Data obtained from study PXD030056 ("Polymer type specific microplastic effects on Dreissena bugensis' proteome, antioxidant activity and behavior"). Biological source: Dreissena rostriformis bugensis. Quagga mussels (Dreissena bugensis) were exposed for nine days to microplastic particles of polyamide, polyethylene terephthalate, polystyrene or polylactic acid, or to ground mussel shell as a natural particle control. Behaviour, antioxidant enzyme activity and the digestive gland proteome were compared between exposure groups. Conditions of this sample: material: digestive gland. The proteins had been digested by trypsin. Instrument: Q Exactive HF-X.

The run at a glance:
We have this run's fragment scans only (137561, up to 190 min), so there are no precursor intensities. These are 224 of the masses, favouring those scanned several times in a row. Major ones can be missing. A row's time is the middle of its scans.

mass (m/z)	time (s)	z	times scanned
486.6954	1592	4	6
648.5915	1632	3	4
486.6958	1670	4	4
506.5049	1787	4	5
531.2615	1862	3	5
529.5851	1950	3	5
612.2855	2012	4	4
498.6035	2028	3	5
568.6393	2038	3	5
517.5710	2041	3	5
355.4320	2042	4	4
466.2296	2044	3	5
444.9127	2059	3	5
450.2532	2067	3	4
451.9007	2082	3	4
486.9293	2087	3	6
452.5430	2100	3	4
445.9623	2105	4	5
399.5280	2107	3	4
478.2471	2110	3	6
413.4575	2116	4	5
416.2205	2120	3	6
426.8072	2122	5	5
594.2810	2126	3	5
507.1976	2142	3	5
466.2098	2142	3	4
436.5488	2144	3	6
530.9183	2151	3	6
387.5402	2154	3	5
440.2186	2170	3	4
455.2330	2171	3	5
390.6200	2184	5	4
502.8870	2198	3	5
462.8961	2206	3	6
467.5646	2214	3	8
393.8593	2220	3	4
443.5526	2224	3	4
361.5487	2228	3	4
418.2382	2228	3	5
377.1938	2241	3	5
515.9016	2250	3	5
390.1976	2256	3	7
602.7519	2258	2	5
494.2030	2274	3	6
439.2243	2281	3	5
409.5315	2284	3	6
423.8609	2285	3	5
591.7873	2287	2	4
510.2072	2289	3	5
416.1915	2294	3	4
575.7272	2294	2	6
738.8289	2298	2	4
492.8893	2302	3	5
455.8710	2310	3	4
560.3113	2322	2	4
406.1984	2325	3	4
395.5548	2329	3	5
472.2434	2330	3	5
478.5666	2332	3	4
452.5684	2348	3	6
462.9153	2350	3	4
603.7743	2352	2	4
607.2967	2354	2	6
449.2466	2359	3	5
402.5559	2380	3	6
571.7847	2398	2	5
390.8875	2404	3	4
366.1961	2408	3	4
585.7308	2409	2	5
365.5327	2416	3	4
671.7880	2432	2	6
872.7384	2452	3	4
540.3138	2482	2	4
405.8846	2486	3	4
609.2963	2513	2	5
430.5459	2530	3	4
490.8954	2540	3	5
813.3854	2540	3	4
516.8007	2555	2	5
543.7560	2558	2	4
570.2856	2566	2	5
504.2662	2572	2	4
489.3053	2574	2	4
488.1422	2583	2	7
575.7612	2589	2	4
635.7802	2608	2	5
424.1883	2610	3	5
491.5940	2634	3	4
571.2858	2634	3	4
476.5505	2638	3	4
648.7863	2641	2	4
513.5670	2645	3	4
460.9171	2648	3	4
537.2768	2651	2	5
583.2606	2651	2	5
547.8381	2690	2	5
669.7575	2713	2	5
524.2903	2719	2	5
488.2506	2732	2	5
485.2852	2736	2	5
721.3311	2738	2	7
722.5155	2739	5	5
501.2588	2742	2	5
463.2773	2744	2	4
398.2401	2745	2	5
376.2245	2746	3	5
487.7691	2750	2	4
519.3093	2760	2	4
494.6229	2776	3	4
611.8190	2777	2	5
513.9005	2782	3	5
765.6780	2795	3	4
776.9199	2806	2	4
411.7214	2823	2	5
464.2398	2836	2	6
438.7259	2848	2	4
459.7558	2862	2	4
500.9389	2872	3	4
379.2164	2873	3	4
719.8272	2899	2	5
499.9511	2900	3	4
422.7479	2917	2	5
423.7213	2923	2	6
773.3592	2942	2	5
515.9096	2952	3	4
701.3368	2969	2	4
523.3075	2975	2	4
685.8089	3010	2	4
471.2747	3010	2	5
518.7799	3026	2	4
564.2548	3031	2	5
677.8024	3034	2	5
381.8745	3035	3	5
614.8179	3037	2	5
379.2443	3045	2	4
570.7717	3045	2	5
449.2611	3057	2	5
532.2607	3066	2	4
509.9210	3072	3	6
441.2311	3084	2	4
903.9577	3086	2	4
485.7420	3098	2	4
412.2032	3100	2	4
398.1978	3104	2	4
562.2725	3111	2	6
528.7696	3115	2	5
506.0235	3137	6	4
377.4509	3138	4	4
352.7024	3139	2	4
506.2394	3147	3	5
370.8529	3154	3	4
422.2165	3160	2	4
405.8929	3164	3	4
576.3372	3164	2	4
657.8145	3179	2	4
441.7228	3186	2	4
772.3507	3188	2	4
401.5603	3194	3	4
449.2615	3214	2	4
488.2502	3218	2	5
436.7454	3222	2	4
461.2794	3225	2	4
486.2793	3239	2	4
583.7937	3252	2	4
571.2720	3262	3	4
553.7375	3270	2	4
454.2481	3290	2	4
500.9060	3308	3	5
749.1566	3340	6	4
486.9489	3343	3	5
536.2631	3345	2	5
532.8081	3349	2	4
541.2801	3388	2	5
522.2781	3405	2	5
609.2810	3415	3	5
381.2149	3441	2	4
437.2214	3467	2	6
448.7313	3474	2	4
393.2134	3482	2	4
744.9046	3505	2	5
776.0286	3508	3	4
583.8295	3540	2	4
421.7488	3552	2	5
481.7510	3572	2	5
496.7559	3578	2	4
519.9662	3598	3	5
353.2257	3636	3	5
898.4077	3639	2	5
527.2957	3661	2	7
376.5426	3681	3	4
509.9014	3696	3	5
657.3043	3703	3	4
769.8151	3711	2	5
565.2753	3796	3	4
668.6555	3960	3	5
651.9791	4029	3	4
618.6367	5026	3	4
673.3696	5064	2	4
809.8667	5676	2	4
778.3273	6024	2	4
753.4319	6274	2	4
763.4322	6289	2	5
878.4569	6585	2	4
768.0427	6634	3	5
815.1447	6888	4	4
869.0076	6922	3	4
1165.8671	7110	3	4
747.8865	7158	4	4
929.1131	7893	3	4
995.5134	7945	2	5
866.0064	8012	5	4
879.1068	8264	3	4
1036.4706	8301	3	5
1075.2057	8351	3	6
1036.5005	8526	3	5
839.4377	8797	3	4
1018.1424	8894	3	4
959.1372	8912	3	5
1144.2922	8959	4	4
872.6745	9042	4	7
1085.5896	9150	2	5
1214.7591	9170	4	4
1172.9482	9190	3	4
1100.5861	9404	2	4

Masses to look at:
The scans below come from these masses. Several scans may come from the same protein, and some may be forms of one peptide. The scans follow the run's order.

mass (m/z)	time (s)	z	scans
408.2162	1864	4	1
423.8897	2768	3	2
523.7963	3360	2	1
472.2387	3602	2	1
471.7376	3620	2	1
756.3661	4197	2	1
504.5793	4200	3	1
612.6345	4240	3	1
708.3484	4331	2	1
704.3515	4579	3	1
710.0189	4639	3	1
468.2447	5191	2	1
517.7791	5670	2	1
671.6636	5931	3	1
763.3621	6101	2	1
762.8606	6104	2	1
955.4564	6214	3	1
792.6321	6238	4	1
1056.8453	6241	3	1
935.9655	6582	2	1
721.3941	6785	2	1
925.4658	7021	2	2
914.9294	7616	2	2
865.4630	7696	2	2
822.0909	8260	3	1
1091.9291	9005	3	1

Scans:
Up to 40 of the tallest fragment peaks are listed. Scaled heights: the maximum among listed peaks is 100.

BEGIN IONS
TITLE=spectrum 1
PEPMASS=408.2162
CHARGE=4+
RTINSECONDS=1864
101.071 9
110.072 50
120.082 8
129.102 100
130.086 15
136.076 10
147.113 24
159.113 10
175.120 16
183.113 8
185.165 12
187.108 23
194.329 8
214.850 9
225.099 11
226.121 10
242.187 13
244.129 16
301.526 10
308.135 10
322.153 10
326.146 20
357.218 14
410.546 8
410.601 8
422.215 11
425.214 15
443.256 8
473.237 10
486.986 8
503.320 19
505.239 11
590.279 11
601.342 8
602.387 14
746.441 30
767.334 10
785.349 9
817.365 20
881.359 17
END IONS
Marked peaks: no assignments
Call: unknown

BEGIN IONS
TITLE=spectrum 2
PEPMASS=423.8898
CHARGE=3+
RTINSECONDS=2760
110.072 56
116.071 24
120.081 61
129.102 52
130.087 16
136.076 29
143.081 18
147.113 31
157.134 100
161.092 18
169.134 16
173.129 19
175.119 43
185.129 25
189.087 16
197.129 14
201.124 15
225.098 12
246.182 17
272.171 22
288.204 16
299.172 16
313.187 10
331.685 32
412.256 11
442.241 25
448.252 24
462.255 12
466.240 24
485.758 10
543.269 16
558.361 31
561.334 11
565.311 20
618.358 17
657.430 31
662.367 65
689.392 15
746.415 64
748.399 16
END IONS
Marked peaks:
175.119,y1 +R
448.252,y4 +SSV
561.334,y5 +L
618.358,y6 +G
689.392,y7 +A
746.415,y8 +G
442.241,y9²⁺ +H
485.758,y10²⁺ +S
543.269,y11²⁺ +D
185.129,b2 +AL
157.134,a2
173.129,int(LS-CO)
201.124,int(LS)
225.098,int(SH)
299.172,int(GAGL)
110.072,imm. H
Call: ALDSHGAGLSSVR
Confidence: 0.99

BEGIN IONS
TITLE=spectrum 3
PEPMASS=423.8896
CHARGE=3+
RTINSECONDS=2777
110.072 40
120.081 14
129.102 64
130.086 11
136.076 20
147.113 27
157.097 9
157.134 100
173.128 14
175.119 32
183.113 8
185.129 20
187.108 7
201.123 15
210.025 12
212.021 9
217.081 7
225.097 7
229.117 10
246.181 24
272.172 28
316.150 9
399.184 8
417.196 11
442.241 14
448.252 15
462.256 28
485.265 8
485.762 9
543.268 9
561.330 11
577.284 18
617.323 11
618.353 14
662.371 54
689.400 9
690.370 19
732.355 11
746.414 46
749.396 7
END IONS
Same precursor as scan 2 and at about the same time. Shared peaks include that scan's y4, y5, y6, y7, y8, y9²⁺, y10²⁺ and y11²⁺.
Marked peaks:
175.119,y1 +R
448.252,y4 +SSV
561.330,y5 +L
618.353,y6 +G
689.400,y7 +A
746.414,y8 +G
442.241,y9²⁺ +H
485.762,y10²⁺ +S
543.268,y11²⁺ +D
185.129,b2 +AL
157.134,a2
173.128,int(LS-CO)
183.113,int(LS-H2O)
187.108,int(SV)
201.123,int(LS)
225.097,int(SH)
229.117,int(LD)
316.150,int(LDS)
110.072,imm. H
Call: ALDSHGAGLSSVR
Confidence: 0.99

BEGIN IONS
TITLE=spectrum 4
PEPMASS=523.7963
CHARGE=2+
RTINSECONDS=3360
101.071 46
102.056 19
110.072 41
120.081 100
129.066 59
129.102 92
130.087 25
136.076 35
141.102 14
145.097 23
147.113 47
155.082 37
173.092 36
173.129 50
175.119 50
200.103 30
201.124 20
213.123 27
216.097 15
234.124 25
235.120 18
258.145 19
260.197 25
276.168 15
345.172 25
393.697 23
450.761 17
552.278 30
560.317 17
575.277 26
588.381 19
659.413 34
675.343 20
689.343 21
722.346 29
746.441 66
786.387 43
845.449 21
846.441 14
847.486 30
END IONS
Marked peaks:
147.113,y1 +K
260.197,y2 +L
659.413,y6
746.441,y7 +S
847.486,y8 +T
129.066,b2 +GA
200.103,b3 +A
129.102,y1-H2O
130.087,y1-NH3
450.761,y9-H2O²⁺
101.071,a2
Call: GAATSATNILK
Confidence: 0.99

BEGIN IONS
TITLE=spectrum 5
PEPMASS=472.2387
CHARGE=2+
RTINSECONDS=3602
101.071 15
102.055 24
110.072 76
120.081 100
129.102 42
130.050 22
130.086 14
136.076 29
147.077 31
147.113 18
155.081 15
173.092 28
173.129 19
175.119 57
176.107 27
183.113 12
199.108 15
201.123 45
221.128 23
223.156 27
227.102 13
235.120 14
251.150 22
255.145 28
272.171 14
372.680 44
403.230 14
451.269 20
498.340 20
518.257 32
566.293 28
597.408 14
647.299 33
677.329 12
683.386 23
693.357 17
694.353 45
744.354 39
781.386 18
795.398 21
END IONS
Marked peaks:
175.119,y1 +R
451.269,y3 +YI
566.293,y4 +D
694.353,y5 +Q
795.398,y6 +T
677.329,y5-NH3
221.128,a2
101.071,imm. Q
120.081,imm. F
136.076,imm. Y
Call: FTQDYIR isolated at M+1
Confidence: 0.99

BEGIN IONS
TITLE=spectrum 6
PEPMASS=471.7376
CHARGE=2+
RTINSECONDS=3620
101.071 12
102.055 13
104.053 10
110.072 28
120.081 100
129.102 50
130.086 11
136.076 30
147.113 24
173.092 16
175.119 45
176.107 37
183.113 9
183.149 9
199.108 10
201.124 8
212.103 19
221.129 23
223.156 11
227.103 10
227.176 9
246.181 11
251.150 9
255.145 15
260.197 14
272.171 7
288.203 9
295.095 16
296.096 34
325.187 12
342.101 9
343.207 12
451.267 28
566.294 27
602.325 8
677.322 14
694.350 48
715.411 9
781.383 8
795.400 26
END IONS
Marked peaks:
175.119,y1 +R
288.203,y2 +I
451.267,y3 +Y
566.294,y4 +D
694.350,y5 +Q
795.400,y6 +T
677.322,y5-NH3
221.129,a2
101.071,imm. Q
120.081,imm. F
136.076,imm. Y
Call: FTQDYIR
Confidence: 0.98

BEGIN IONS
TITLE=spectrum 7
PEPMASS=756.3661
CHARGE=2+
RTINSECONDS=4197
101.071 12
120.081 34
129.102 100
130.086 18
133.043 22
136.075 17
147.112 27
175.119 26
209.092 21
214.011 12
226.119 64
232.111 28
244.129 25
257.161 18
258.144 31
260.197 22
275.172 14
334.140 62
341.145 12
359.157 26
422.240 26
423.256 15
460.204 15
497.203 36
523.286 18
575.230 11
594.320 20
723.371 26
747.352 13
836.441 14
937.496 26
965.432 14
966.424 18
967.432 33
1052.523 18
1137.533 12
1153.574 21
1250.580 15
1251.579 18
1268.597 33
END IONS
Marked peaks:
147.112,y1 +K
275.172,y2 +Q
422.240,y3 +F
523.286,y4 +T
594.320,y5 +A
723.371,y6 +E
836.441,y7 +I
937.496,y8 +T
1052.523,y9 +D
1153.574,y10 +T
1268.597,y11 +D
244.129,b2 +DK
359.157,b3 +D
460.204,b4 +T
575.230,b5 +D
129.102,y1-H2O
130.086,y1-NH3
257.161,y2-H2O
258.144,y2-NH3
1250.580,y11-H2O
1251.579,y11-NH3
226.119,b2-H2O
341.145,b3-H2O
747.352,parent-H2O²⁺
101.071,imm. Q
120.081,imm. F
Call: DKDTDTIEATFQK
Confidence: 0.99

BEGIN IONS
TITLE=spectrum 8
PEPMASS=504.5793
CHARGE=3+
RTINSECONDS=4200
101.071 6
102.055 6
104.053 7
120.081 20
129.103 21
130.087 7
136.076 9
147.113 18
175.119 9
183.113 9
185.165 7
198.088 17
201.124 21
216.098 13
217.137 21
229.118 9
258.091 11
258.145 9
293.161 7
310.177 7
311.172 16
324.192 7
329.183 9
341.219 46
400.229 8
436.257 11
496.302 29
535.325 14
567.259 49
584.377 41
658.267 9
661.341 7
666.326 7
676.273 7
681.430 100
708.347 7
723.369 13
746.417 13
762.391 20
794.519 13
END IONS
Marked peaks:
147.113,y1 +K
723.369,y6
676.273,b6
129.103,y1-H2O
130.087,y1-NH3
258.145,y2-NH3
658.267,b6-H2O
101.071,imm. Q
102.055,imm. E
120.081,imm. F
Call: DKDTDTIEATFQK
Confidence: 0.90
Likely co-fragmented peptide: QSLPPGLAVK (2+), giving b2 216.098, b3 329.183, y6 584.377, y7 681.430, y8 794.519

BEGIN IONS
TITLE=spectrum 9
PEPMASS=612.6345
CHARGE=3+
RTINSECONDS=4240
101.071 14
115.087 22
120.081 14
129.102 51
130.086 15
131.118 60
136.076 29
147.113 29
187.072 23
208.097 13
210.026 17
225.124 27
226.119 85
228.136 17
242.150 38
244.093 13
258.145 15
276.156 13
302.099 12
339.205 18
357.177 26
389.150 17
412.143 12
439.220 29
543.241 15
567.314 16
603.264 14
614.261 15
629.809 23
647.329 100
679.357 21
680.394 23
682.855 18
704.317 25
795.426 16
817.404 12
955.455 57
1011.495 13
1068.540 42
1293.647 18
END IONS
Marked peaks:
147.113,y1 +K
276.156,y2 +E
439.220,y3 +Y
567.314,y4 +K
680.394,y5 +L
795.426,y6 +D
955.455,y7 +C[Carbamidomethyl]
1068.540,y8 +I
1293.647,y10 +PQ
647.329,y10²⁺
242.150,b2 +LQ
357.177,b3 +D
543.241,b5 +AD
129.102,y1-H2O
130.086,y1-NH3
258.145,y2-H2O
225.124,b2-NH3
187.072,int(DA)
226.119,int(PQ)
244.093,int(QD)
302.099,int(DAD)
339.205,int(PQI)
389.150,int(IC[Carbamidomethyl]D)
614.261,int(PQIC[Carbamidomethyl]D)
101.071,imm. Q
136.076,imm. Y
Call: LQDADPQIC[Carbamidomethyl]DLKYEK
Confidence: 0.99

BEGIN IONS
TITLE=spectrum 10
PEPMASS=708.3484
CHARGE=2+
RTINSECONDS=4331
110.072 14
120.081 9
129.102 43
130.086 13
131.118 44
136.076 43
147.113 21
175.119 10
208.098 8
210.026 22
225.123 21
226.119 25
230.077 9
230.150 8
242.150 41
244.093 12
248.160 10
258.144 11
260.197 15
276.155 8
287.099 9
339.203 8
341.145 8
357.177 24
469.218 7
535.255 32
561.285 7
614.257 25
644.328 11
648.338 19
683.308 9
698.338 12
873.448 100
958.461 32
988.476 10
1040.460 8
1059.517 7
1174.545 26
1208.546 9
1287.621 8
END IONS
Against scan 9, this peptide measures about 420.20 Da lighter. Shared peaks include that scan's b2, b3 and y1. Moved by the same mass: that scan's y5 to 260.197 (y2 here), y7 to 535.255 (y4 here), y8 to 648.338 (y5 here), y10 to 873.448 (y7 here).
Marked peaks:
147.113,y1 +K
260.197,y2 +L
535.255,y4 +C[Carbamidomethyl]D
648.338,y5 +I
873.448,y7 +PQ
988.476,y8 +D
1059.517,y9 +A
1174.545,y10 +D
242.150,b2 +LQ
357.177,b3 +D
129.102,y1-H2O
130.086,y1-NH3
225.123,b2-NH3
226.119,int(PQ)
244.093,int(QD)
339.203,int(PQI)
341.145,int(DPQ)
614.257,int(PQIC[Carbamidomethyl]D)
Call: LQDADPQIC[Carbamidomethyl]DLK
Confidence: 0.99

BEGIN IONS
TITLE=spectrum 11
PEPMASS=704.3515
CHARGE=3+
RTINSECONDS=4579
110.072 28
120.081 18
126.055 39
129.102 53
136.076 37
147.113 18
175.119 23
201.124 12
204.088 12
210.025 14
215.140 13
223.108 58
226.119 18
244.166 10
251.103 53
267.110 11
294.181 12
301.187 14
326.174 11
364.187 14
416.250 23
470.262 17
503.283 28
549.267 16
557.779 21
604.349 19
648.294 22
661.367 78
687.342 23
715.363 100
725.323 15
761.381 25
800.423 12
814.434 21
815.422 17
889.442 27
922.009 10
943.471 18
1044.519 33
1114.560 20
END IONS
Marked peaks: no assignments
Call: none found

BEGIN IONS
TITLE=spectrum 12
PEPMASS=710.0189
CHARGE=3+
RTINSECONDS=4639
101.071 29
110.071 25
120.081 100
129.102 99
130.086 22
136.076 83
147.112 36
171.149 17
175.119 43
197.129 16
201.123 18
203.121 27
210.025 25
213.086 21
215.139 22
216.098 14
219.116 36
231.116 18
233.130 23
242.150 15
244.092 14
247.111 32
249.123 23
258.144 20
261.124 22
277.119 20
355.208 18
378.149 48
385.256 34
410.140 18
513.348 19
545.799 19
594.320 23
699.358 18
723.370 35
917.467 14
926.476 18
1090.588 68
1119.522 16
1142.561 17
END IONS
Relative to scan 7, the neutral mass is about 616.32 Da heavier. The peaks in common include that scan's y1, y5 and y6.
Marked peaks:
147.112,y1 +K
594.320,y5
723.370,y6 +E
261.124,b2 +YP
129.102,y1-H2O
130.086,y1-NH3
258.144,y2-NH3
233.130,a2
101.071,imm. Q
120.081,imm. F
136.076,imm. Y
Call: YPDIKDKDTDTIEATFQK
Confidence: 0.60

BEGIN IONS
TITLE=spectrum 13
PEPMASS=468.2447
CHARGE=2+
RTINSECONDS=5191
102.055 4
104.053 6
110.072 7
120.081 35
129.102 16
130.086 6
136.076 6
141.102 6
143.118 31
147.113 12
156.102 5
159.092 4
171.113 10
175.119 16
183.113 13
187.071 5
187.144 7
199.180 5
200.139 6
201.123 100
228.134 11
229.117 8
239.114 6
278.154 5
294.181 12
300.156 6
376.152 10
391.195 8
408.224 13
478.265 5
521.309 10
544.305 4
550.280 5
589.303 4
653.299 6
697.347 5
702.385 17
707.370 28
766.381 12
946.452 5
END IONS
Marked peaks:
147.113,y1 +K
294.181,y2 +F
408.224,y3 +N
521.309,y4 +I
707.370,y6 +GE
229.117,b2 +DL
129.102,y1-H2O
130.086,y1-NH3
391.195,y3-NH3
201.123,a2
143.118,int(LG-CO)
171.113,int(LG)
187.071,int(GE)
200.139,int(IN-CO)
228.134,int(IN)
300.156,int(LGE)
102.055,imm. E
120.081,imm. F
Call: DLGEINFK
Confidence: 0.99

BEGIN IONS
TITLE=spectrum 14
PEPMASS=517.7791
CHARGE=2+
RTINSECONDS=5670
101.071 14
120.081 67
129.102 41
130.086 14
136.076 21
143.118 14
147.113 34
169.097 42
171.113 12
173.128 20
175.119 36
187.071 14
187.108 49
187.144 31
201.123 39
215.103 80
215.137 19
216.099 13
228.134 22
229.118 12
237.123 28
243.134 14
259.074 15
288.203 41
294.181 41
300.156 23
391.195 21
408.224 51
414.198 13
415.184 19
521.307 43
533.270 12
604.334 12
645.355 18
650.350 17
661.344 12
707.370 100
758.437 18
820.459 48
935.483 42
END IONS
Relative to scan 13, this peptide measures about 99.07 Da heavier. The peaks in common include scan 13's y1, y2, y3, y4 and y6.
Marked peaks:
147.113,y1 +K
294.181,y2 +F
408.224,y3 +N
521.307,y4 +I
650.350,y5 +E
707.370,y6 +G
820.459,y7 +L
935.483,y8 +D
215.103,b2 +VD
129.102,y1-H2O
130.086,y1-NH3
391.195,y3-NH3
187.108,a2
143.118,int(LG-CO)
171.113,int(LG)
187.071,int(GE)
201.123,int(DL-CO)
215.137,int(EI-CO)
228.134,int(IN)
229.118,int(DL)
243.134,int(EI)
300.156,int(LGE)
414.198,int(GEIN)
415.184,int(DLGE)
120.081,imm. F
Call: VDLGEINFK
Confidence: 0.99

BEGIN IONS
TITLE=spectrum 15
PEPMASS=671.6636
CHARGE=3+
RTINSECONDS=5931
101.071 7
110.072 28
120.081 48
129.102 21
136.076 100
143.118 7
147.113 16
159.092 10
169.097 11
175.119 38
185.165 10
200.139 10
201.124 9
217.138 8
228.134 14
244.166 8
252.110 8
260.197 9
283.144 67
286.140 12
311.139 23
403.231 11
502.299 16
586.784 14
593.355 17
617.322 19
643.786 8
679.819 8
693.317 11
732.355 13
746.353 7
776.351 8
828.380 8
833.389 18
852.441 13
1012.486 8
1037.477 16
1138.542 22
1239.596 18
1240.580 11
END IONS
Marked peaks: no assignments
Call: no confident match

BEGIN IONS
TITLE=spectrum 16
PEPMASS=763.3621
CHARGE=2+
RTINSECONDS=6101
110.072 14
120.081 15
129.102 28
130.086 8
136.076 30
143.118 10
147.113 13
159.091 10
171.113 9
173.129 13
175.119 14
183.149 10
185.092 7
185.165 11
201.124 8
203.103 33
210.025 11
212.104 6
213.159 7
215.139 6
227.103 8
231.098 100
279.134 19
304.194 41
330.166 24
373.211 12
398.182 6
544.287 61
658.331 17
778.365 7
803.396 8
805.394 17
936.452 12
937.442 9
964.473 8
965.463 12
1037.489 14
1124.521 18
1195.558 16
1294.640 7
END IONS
Marked peaks:
147.113,y1 +K
544.287,y5
658.331,y6 +N
805.394,y7 +F
1037.489,y9 +TM
1124.521,y10 +S
1195.558,y11 +A
231.098,b2 +TE
330.166,b3 +V
129.102,y1-H2O
130.086,y1-NH3
203.103,a2
143.118,int(VA-CO)
171.113,int(VA)
212.104,int(NP)
398.182,int(PGGW)
120.081,imm. F
159.091,imm. W
Call: TEVASTMFNPGGWK isolated at M+1
Confidence: 0.99

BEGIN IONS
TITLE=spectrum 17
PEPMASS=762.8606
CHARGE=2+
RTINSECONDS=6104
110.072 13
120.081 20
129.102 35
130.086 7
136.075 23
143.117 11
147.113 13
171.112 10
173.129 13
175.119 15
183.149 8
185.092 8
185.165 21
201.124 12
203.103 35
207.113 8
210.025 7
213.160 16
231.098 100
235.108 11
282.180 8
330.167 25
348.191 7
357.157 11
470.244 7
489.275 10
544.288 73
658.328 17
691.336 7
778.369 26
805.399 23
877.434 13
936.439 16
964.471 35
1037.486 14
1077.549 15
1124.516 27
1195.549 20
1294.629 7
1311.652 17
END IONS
Marked peaks:
147.113,y1 +K
544.288,y5
658.328,y6 +N
805.399,y7 +F
936.439,y8 +M
1037.486,y9 +T
1124.516,y10 +S
1195.549,y11 +A
1294.629,y12 +V
231.098,b2 +TE
330.167,b3 +V
129.102,y1-H2O
130.086,y1-NH3
203.103,a2
143.117,int(VA-CO)
171.112,int(VA)
120.081,imm. F
Call: TEVASTMFNPGGWK
Confidence: 0.99

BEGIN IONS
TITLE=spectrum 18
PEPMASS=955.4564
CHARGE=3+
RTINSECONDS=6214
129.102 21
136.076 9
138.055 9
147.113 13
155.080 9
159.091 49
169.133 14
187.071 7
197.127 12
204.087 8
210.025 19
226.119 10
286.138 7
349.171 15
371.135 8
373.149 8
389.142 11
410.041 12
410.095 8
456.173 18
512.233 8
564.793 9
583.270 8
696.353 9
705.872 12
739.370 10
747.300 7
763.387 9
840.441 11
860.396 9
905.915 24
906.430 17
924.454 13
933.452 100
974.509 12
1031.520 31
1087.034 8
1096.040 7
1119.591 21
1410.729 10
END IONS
Marked peaks:
147.113,y1 +K
349.171,y3 +SD
512.233,y4 +Y
583.270,y5 +A
696.353,y6 +I
1119.591,y10
1410.729,y13 +GPH
705.872,y13²⁺
763.387,y14²⁺ +D
933.452,y17²⁺ +PQD
1031.520,y19²⁺ +PV
1096.040,y20²⁺ +E
187.071,b2 +GE
373.149,b3 +W
129.102,y1-H2O
924.454,y17-H2O²⁺
1087.034,y20-H2O²⁺
155.080,int(GP)
169.133,int(PV-CO)
197.127,int(PV)
226.119,int(PQ)
371.135,int(WSD-H2O)
389.142,int(WSD)
456.173,int(PQDD)
136.076,imm. Y
159.091,imm. W
Call: GEWSDVEPVPQDDGPHPVVQIAYSDK
Confidence: 0.90

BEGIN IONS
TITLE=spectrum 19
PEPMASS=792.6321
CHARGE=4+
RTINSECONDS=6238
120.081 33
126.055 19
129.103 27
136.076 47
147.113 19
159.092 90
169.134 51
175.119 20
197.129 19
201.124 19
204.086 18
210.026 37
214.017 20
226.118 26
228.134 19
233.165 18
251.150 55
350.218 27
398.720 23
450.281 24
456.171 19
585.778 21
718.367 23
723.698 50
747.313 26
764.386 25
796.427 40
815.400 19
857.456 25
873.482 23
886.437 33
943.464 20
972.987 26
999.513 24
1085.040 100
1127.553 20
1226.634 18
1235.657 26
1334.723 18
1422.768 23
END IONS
Compared with scan 18, this peptide measures about 303.15 Da heavier. Shifted by that mass, divided by the ion's charge: that scan's y4 to 815.400 (y6 here), y5 to 886.437 (y7 here), y6 to 999.513 (y8 here), y10 to 1422.768 (y12 here), y13²⁺ to 857.456 (y15²⁺ here).
Marked peaks:
175.119,y1 +R
450.281,y3 +KF
815.400,y6 +YSD
886.437,y7 +A
999.513,y8 +I
1226.634,y10 +VQ
1422.768,y12 +PV
857.456,y15²⁺ +GPH
1085.040,y19²⁺
723.698,y19³⁺
169.134,int(PV-CO)
197.129,int(PV)
226.118,int(PQ)
228.134,int(VQ)
456.171,int(PQDD)
120.081,imm. F
136.076,imm. Y
159.092,imm. W
Call: GEWSDVEPVPQDDGPHPVVQIAYSDKFR
Confidence: 0.90

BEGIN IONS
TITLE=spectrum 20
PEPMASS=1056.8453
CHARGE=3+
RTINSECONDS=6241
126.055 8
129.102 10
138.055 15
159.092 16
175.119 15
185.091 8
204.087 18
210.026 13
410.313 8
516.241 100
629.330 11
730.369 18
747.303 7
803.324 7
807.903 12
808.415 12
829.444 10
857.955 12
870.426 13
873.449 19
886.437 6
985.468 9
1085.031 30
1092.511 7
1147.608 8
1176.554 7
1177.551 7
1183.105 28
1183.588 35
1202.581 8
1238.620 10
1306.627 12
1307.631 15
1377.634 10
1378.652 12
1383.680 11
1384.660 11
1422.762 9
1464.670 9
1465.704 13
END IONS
Marked peaks:
175.119,y1 +R
886.437,y7
1422.762,y12
1085.031,y19²⁺
1183.105,y21²⁺ +PV
803.324,b7
1238.620,y22-H2O²⁺
159.092,imm. W
Call: GEWSDVEPVPQDDGPHPVVQIAYSDKFR isolated at M+1
Confidence: 0.60

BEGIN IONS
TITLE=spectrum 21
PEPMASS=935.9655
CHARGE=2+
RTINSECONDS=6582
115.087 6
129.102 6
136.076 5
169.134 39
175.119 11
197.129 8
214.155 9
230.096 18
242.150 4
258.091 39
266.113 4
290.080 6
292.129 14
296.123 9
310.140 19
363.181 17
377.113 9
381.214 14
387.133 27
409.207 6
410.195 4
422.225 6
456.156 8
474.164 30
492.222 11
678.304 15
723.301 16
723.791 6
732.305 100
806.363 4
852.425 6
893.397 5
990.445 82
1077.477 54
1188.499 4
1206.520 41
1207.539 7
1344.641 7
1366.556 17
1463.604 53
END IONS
Marked peaks:
422.225,y4
852.425,y8
1344.641,y12
242.150,b2 +QI
129.102,y1-H2O
410.195,b4-H2O
214.155,a2
136.076,imm. Y
Call: QIEGVTDYLSTEISTSK
Confidence: 0.90

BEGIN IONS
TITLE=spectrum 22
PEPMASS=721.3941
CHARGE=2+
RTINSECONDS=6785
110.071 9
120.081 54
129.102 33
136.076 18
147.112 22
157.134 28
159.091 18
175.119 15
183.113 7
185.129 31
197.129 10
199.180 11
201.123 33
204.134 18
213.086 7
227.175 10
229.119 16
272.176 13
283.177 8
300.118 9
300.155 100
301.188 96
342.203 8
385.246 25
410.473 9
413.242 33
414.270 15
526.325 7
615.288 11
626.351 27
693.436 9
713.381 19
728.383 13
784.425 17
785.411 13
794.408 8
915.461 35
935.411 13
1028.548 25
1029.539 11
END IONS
Marked peaks:
147.112,y1 +K
204.134,y2 +G
301.188,y3 +P
414.270,y4 +L
626.351,y6 +PD
713.381,y7 +S
784.425,y8 +A
915.461,y9 +M
1028.548,y10 +I
185.129,b2 +AL
300.155,b3 +D
413.242,b4 +I
526.325,b5 +I
129.102,y1-H2O
283.177,y3-H2O
157.134,a2
385.246,a4
199.180,int(II-CO)
201.123,int(LD-CO)
213.086,int(PD)
227.175,int(II)
229.119,int(LD)
300.118,int(SPD)
342.203,int(LDI)
Call: ALDIIMASPDLPGK isolated at M+1
Confidence: 0.99

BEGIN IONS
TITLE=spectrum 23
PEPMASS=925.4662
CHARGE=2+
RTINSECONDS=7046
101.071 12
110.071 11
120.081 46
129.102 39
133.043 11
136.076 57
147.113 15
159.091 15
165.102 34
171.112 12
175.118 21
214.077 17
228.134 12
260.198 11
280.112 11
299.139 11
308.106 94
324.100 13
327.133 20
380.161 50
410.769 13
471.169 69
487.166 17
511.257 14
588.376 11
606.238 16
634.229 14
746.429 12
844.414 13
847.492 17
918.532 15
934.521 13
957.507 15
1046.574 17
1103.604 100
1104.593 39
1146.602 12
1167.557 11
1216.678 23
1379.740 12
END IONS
Against scan 4, the neutral mass is about 803.34 Da heavier. The peaks in common include that scan's y1, y2, y7 and y8.
Marked peaks:
147.113,y1 +K
260.198,y2 +L
588.376,y5 +TNI
746.429,y7 +SA
847.492,y8 +T
918.532,y9 +A
1046.574,y11 +GA
1103.604,y12 +G
1216.678,y13 +I
1379.740,y14 +Y
308.106,b2 +FC[Carbamidomethyl]
471.169,b3 +Y
634.229,b4 +Y
129.102,y1-H2O
280.112,a2
606.238,a4
171.112,int(IG)
228.134,int(NI)
299.139,int(YY-CO)
324.100,int(C[Carbamidomethyl]Y)
327.133,int(YY)
487.166,int(C[Carbamidomethyl]YY)
120.081,imm. F
133.043,imm. C(cam)
136.076,imm. Y
Call: FC[Carbamidomethyl]YYIGGAATSATNILK
Confidence: 0.90

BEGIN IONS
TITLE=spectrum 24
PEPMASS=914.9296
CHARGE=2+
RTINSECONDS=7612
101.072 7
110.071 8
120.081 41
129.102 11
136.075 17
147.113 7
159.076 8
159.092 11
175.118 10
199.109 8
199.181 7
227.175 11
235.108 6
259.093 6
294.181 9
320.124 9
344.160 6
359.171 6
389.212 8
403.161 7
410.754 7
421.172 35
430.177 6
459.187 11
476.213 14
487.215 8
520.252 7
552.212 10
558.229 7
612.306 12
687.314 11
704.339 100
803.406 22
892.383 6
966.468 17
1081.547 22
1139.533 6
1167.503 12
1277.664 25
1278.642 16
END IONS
Marked peaks:
147.113,y1 +K
389.212,y3 +NQ
520.252,y4 +M
704.339,y6 +PS
803.406,y7 +V
966.468,y8 +Y
1277.664,y11 +PTI
159.076,b2 +TG
421.172,b4 +FD
552.212,b5 +M
129.102,y1-H2O
687.314,y6-NH3
403.161,b4-H2O
199.109,int(PT)
320.124,int(GFD)
430.177,int(PSMN)
558.229,int(PSMNQ)
101.072,imm. Q
120.081,imm. F
136.075,imm. Y
Call: TGFDMPTIYVPSMNQK
Confidence: 0.99

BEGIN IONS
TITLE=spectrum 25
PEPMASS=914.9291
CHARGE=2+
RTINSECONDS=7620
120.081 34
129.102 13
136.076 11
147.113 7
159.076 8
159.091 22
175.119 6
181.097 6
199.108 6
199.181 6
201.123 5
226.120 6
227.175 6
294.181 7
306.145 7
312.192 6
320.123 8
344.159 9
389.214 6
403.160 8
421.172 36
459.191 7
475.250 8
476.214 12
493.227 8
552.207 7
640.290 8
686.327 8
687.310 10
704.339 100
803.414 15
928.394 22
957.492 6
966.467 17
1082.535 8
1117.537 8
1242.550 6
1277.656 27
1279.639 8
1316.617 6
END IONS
The same precursor as scan 24 and at about the same time. Shared peaks include that scan's b4, b5, y1, y3, y6, y7, y8 and y11.
Marked peaks:
147.113,y1 +K
389.214,y3 +NQ
704.339,y6 +PSM
803.414,y7 +V
966.467,y8 +Y
1277.656,y11 +PTI
159.076,b2 +TG
306.145,b3 +F
421.172,b4 +D
552.207,b5 +M
129.102,y1-H2O
686.327,y6-H2O
687.310,y6-NH3
403.160,b4-H2O
181.097,int(PT-H2O)
199.108,int(PT)
294.181,int(PTI-H2O)
312.192,int(PTI)
320.123,int(GFD)
120.081,imm. F
136.076,imm. Y
Call: TGFDMPTIYVPSMNQK
Confidence: 0.99

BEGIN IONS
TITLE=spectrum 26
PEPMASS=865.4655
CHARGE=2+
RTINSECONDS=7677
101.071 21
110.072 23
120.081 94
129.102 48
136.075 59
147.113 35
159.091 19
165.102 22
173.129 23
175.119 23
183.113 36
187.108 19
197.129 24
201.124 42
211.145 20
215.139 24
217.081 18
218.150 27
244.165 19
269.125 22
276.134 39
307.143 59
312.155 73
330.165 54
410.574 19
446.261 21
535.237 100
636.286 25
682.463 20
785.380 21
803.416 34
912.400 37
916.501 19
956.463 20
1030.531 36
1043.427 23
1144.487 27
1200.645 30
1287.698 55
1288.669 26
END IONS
Marked peaks:
147.113,y1 +K
218.150,y2 +A
446.261,y4 +DI
803.416,y7 +EDI
916.501,y8 +I
1030.531,y9 +N
1200.645,y11 +GL
201.124,b2 +IS
330.165,b3 +E
129.102,y1-H2O
183.113,b2-H2O
312.155,b3-H2O
173.129,a2
Call: ISELSGLNIEDIDIAK
Confidence: 0.99
Likely co-fragmented peptide: FQESETLSPGNNFTMFETPMC[Carbamidomethyl]K (3+), giving b2 276.134, y2 307.143, y4 535.237, y5 636.286, y7 912.400, y9 1144.487

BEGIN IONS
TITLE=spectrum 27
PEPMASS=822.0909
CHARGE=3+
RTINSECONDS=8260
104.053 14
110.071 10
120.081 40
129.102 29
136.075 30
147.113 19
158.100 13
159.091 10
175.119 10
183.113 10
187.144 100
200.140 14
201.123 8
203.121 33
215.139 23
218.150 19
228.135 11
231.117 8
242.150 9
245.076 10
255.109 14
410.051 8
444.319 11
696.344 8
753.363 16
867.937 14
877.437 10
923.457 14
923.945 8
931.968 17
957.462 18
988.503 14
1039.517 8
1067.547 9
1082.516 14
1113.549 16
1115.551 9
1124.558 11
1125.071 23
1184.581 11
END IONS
Marked peaks:
147.113,y1 +K
218.150,y2 +A
444.319,y4 +LI
867.937,y15²⁺
931.968,y16²⁺ +Q
988.503,y17²⁺ +I
1067.547,y19²⁺ +GT
1124.558,y20²⁺ +N
215.139,b2 +TI
129.102,y1-H2O
200.140,y2-H2O
201.123,y2-NH3
923.457,y16-NH3²⁺
1115.551,y20-H2O²⁺
187.144,a2
Call: TINGTIQSTLNSLERDC[Carbamidomethyl]DLIAK isolated at M+2
Confidence: 0.80
Could also be: TIN[Deamidated]GTIQSTLNSLERDC[Carbamidomethyl]DLIAK isolated at M+1 [0.10]
A deamidated peptide is hard to tell from a heavier isotope of the unmodified one.

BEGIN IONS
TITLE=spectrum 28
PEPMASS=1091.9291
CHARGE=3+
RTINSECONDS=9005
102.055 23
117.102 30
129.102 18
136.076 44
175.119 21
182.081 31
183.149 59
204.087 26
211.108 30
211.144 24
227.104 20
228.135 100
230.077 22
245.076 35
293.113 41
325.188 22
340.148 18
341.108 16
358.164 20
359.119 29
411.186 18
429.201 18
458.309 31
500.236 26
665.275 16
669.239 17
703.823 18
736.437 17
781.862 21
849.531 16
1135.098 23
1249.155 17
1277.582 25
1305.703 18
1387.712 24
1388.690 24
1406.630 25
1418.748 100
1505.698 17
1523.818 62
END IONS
Marked peaks:
175.119,y1 +R
458.309,y4 +ALV
1387.712,y13
1135.098,y21²⁺
1249.155,y23²⁺ +VE
1305.703,y24²⁺ +L
1418.748,y26²⁺ +PE
1523.818,y28²⁺ +PI
228.135,b2 +VQ
325.188,b3 +P
211.108,b2-NH3
102.055,imm. E
Call: VQPIPELVELSVRPTIDGNSSVEIQDALVR
Confidence: 0.90
Likely co-fragmented peptide: EDLAALEKDYEEVGVDSVEGEAEEEGGDEY (3+), giving y1 182.081, b2 245.076, b5 500.236, b11 1277.582, b12 1406.630, b13 1505.698

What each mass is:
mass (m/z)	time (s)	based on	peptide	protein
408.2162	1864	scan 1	no label	-
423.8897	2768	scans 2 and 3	ALDSHGAGLSSVR	2-amino-3-ketobutyrate coenzyme A ligase, mitochondrial (A0A9D4MWQ9)
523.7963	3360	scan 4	GAATSATNILK	Mesencephalic astrocyte-derived neurotrophic factor homolog (A0A9D4MNK8)
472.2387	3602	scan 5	FTQDYIR isolated at M+1	Protein farnesyltransferase/geranylgeranyltransferase type-1 subunit alpha (A0A9D4K4B5)
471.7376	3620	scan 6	FTQDYIR	Protein farnesyltransferase/geranylgeranyltransferase type-1 subunit alpha (A0A9D4K4B5)
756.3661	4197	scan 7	DKDTDTIEATFQK	Mesencephalic astrocyte-derived neurotrophic factor homolog (A0A9D4MNK8)
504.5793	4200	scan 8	DKDTDTIEATFQK	Mesencephalic astrocyte-derived neurotrophic factor homolog (A0A9D4MNK8)
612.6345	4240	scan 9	LQDADPQIC[Carbamidomethyl]DLKYEK	Mesencephalic astrocyte-derived neurotrophic factor homolog (A0A9D4MNK8)
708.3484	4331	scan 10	LQDADPQIC[Carbamidomethyl]DLK	Mesencephalic astrocyte-derived neurotrophic factor homolog (A0A9D4MNK8)
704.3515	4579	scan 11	no label	-
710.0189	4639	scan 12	YPDIKDKDTDTIEATFQK (uncertain)	Mesencephalic astrocyte-derived neurotrophic factor homolog (A0A9D4MNK8), if the peptide is right
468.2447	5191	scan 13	DLGEINFK	Mesencephalic astrocyte-derived neurotrophic factor homolog (A0A9D4MNK8)
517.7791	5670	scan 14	VDLGEINFK	Mesencephalic astrocyte-derived neurotrophic factor homolog (A0A9D4MNK8)
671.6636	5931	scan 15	no label	-
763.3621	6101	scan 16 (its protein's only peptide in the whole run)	TEVASTMFNPGGWK isolated at M+1	dolichyl-diphosphooligosaccharide--protein glycotransferase (A0A9D3YTL9) (rests on one peptide)
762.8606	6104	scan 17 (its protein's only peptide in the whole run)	TEVASTMFNPGGWK	dolichyl-diphosphooligosaccharide--protein glycotransferase (A0A9D3YTL9) (rests on one peptide)
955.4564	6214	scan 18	GEWSDVEPVPQDDGPHPVVQIAYSDK	Protein farnesyltransferase/geranylgeranyltransferase type-1 subunit alpha (A0A9D4K4B5)
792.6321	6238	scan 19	GEWSDVEPVPQDDGPHPVVQIAYSDKFR	Protein farnesyltransferase/geranylgeranyltransferase type-1 subunit alpha (A0A9D4K4B5)
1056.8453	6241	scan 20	GEWSDVEPVPQDDGPHPVVQIAYSDKFR isolated at M+1 (uncertain)	Protein farnesyltransferase/geranylgeranyltransferase type-1 subunit alpha (A0A9D4K4B5), if the peptide is right
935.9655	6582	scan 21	QIEGVTDYLSTEISTSK	Uncharacterized protein (A0A9D4ND18)
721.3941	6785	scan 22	ALDIIMASPDLPGK isolated at M+1	2-amino-3-ketobutyrate coenzyme A ligase, mitochondrial (A0A9D4MWQ9)
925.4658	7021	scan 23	FC[Carbamidomethyl]YYIGGAATSATNILK	Mesencephalic astrocyte-derived neurotrophic factor homolog (A0A9D4MNK8)
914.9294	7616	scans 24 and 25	TGFDMPTIYVPSMNQK	Uncharacterized protein (A0A9D4ND18)
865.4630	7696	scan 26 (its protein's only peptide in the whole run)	ISELSGLNIEDIDIAK	Ubiquitin carboxyl-terminal hydrolase 47 (A0A9D4HRF3) (rests on one peptide)
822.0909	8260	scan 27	TINGTIQSTLNSLERDC[Carbamidomethyl]DLIAK isolated at M+2 (uncertain)	Uncharacterized protein (A0A9D4ND18)
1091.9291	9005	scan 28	VQPIPELVELSVRPTIDGNSSVEIQDALVR	PDZ domain-containing protein (A0A9D4MK47)

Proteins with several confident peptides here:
- Scans 2, 3 and 22: 2 peptides of 2-amino-3-ketobutyrate coenzyme A ligase, mitochondrial (DPMN_006539, A0A9D4MWQ9, Dreissena polymorpha). These scans cover residues 96-108 and 317-330 of its 428 residues.
- Scans 4, 7, 8, 9, 10, 13, 14 and 23: 7 peptides of Mesencephalic astrocyte-derived neurotrophic factor homolog (DPMN_004464, A0A9D4MNK8, Dreissena polymorpha). These scans cover residues 50-62, 74-90, 109-123 and 125-133 of its 187 residues. Scan 12 may belong here too.
- Scans 5, 6, 18 and 19: 3 peptides of Protein farnesyltransferase/geranylgeranyltransferase type-1 subunit alpha (DPMN_105985, A0A9D4K4B5, Dreissena polymorpha). These scans cover residues 20-47 and 211-217 of its 330 residues. Scan 20 may belong here too.
- Scans 21, 24, 25 and 27: 3 peptides of Uncharacterized protein (DPMN_015653, A0A9D4ND18, Dreissena polymorpha). These scans cover residues 16-32, 138-153 and 171-192 of its 462 residues.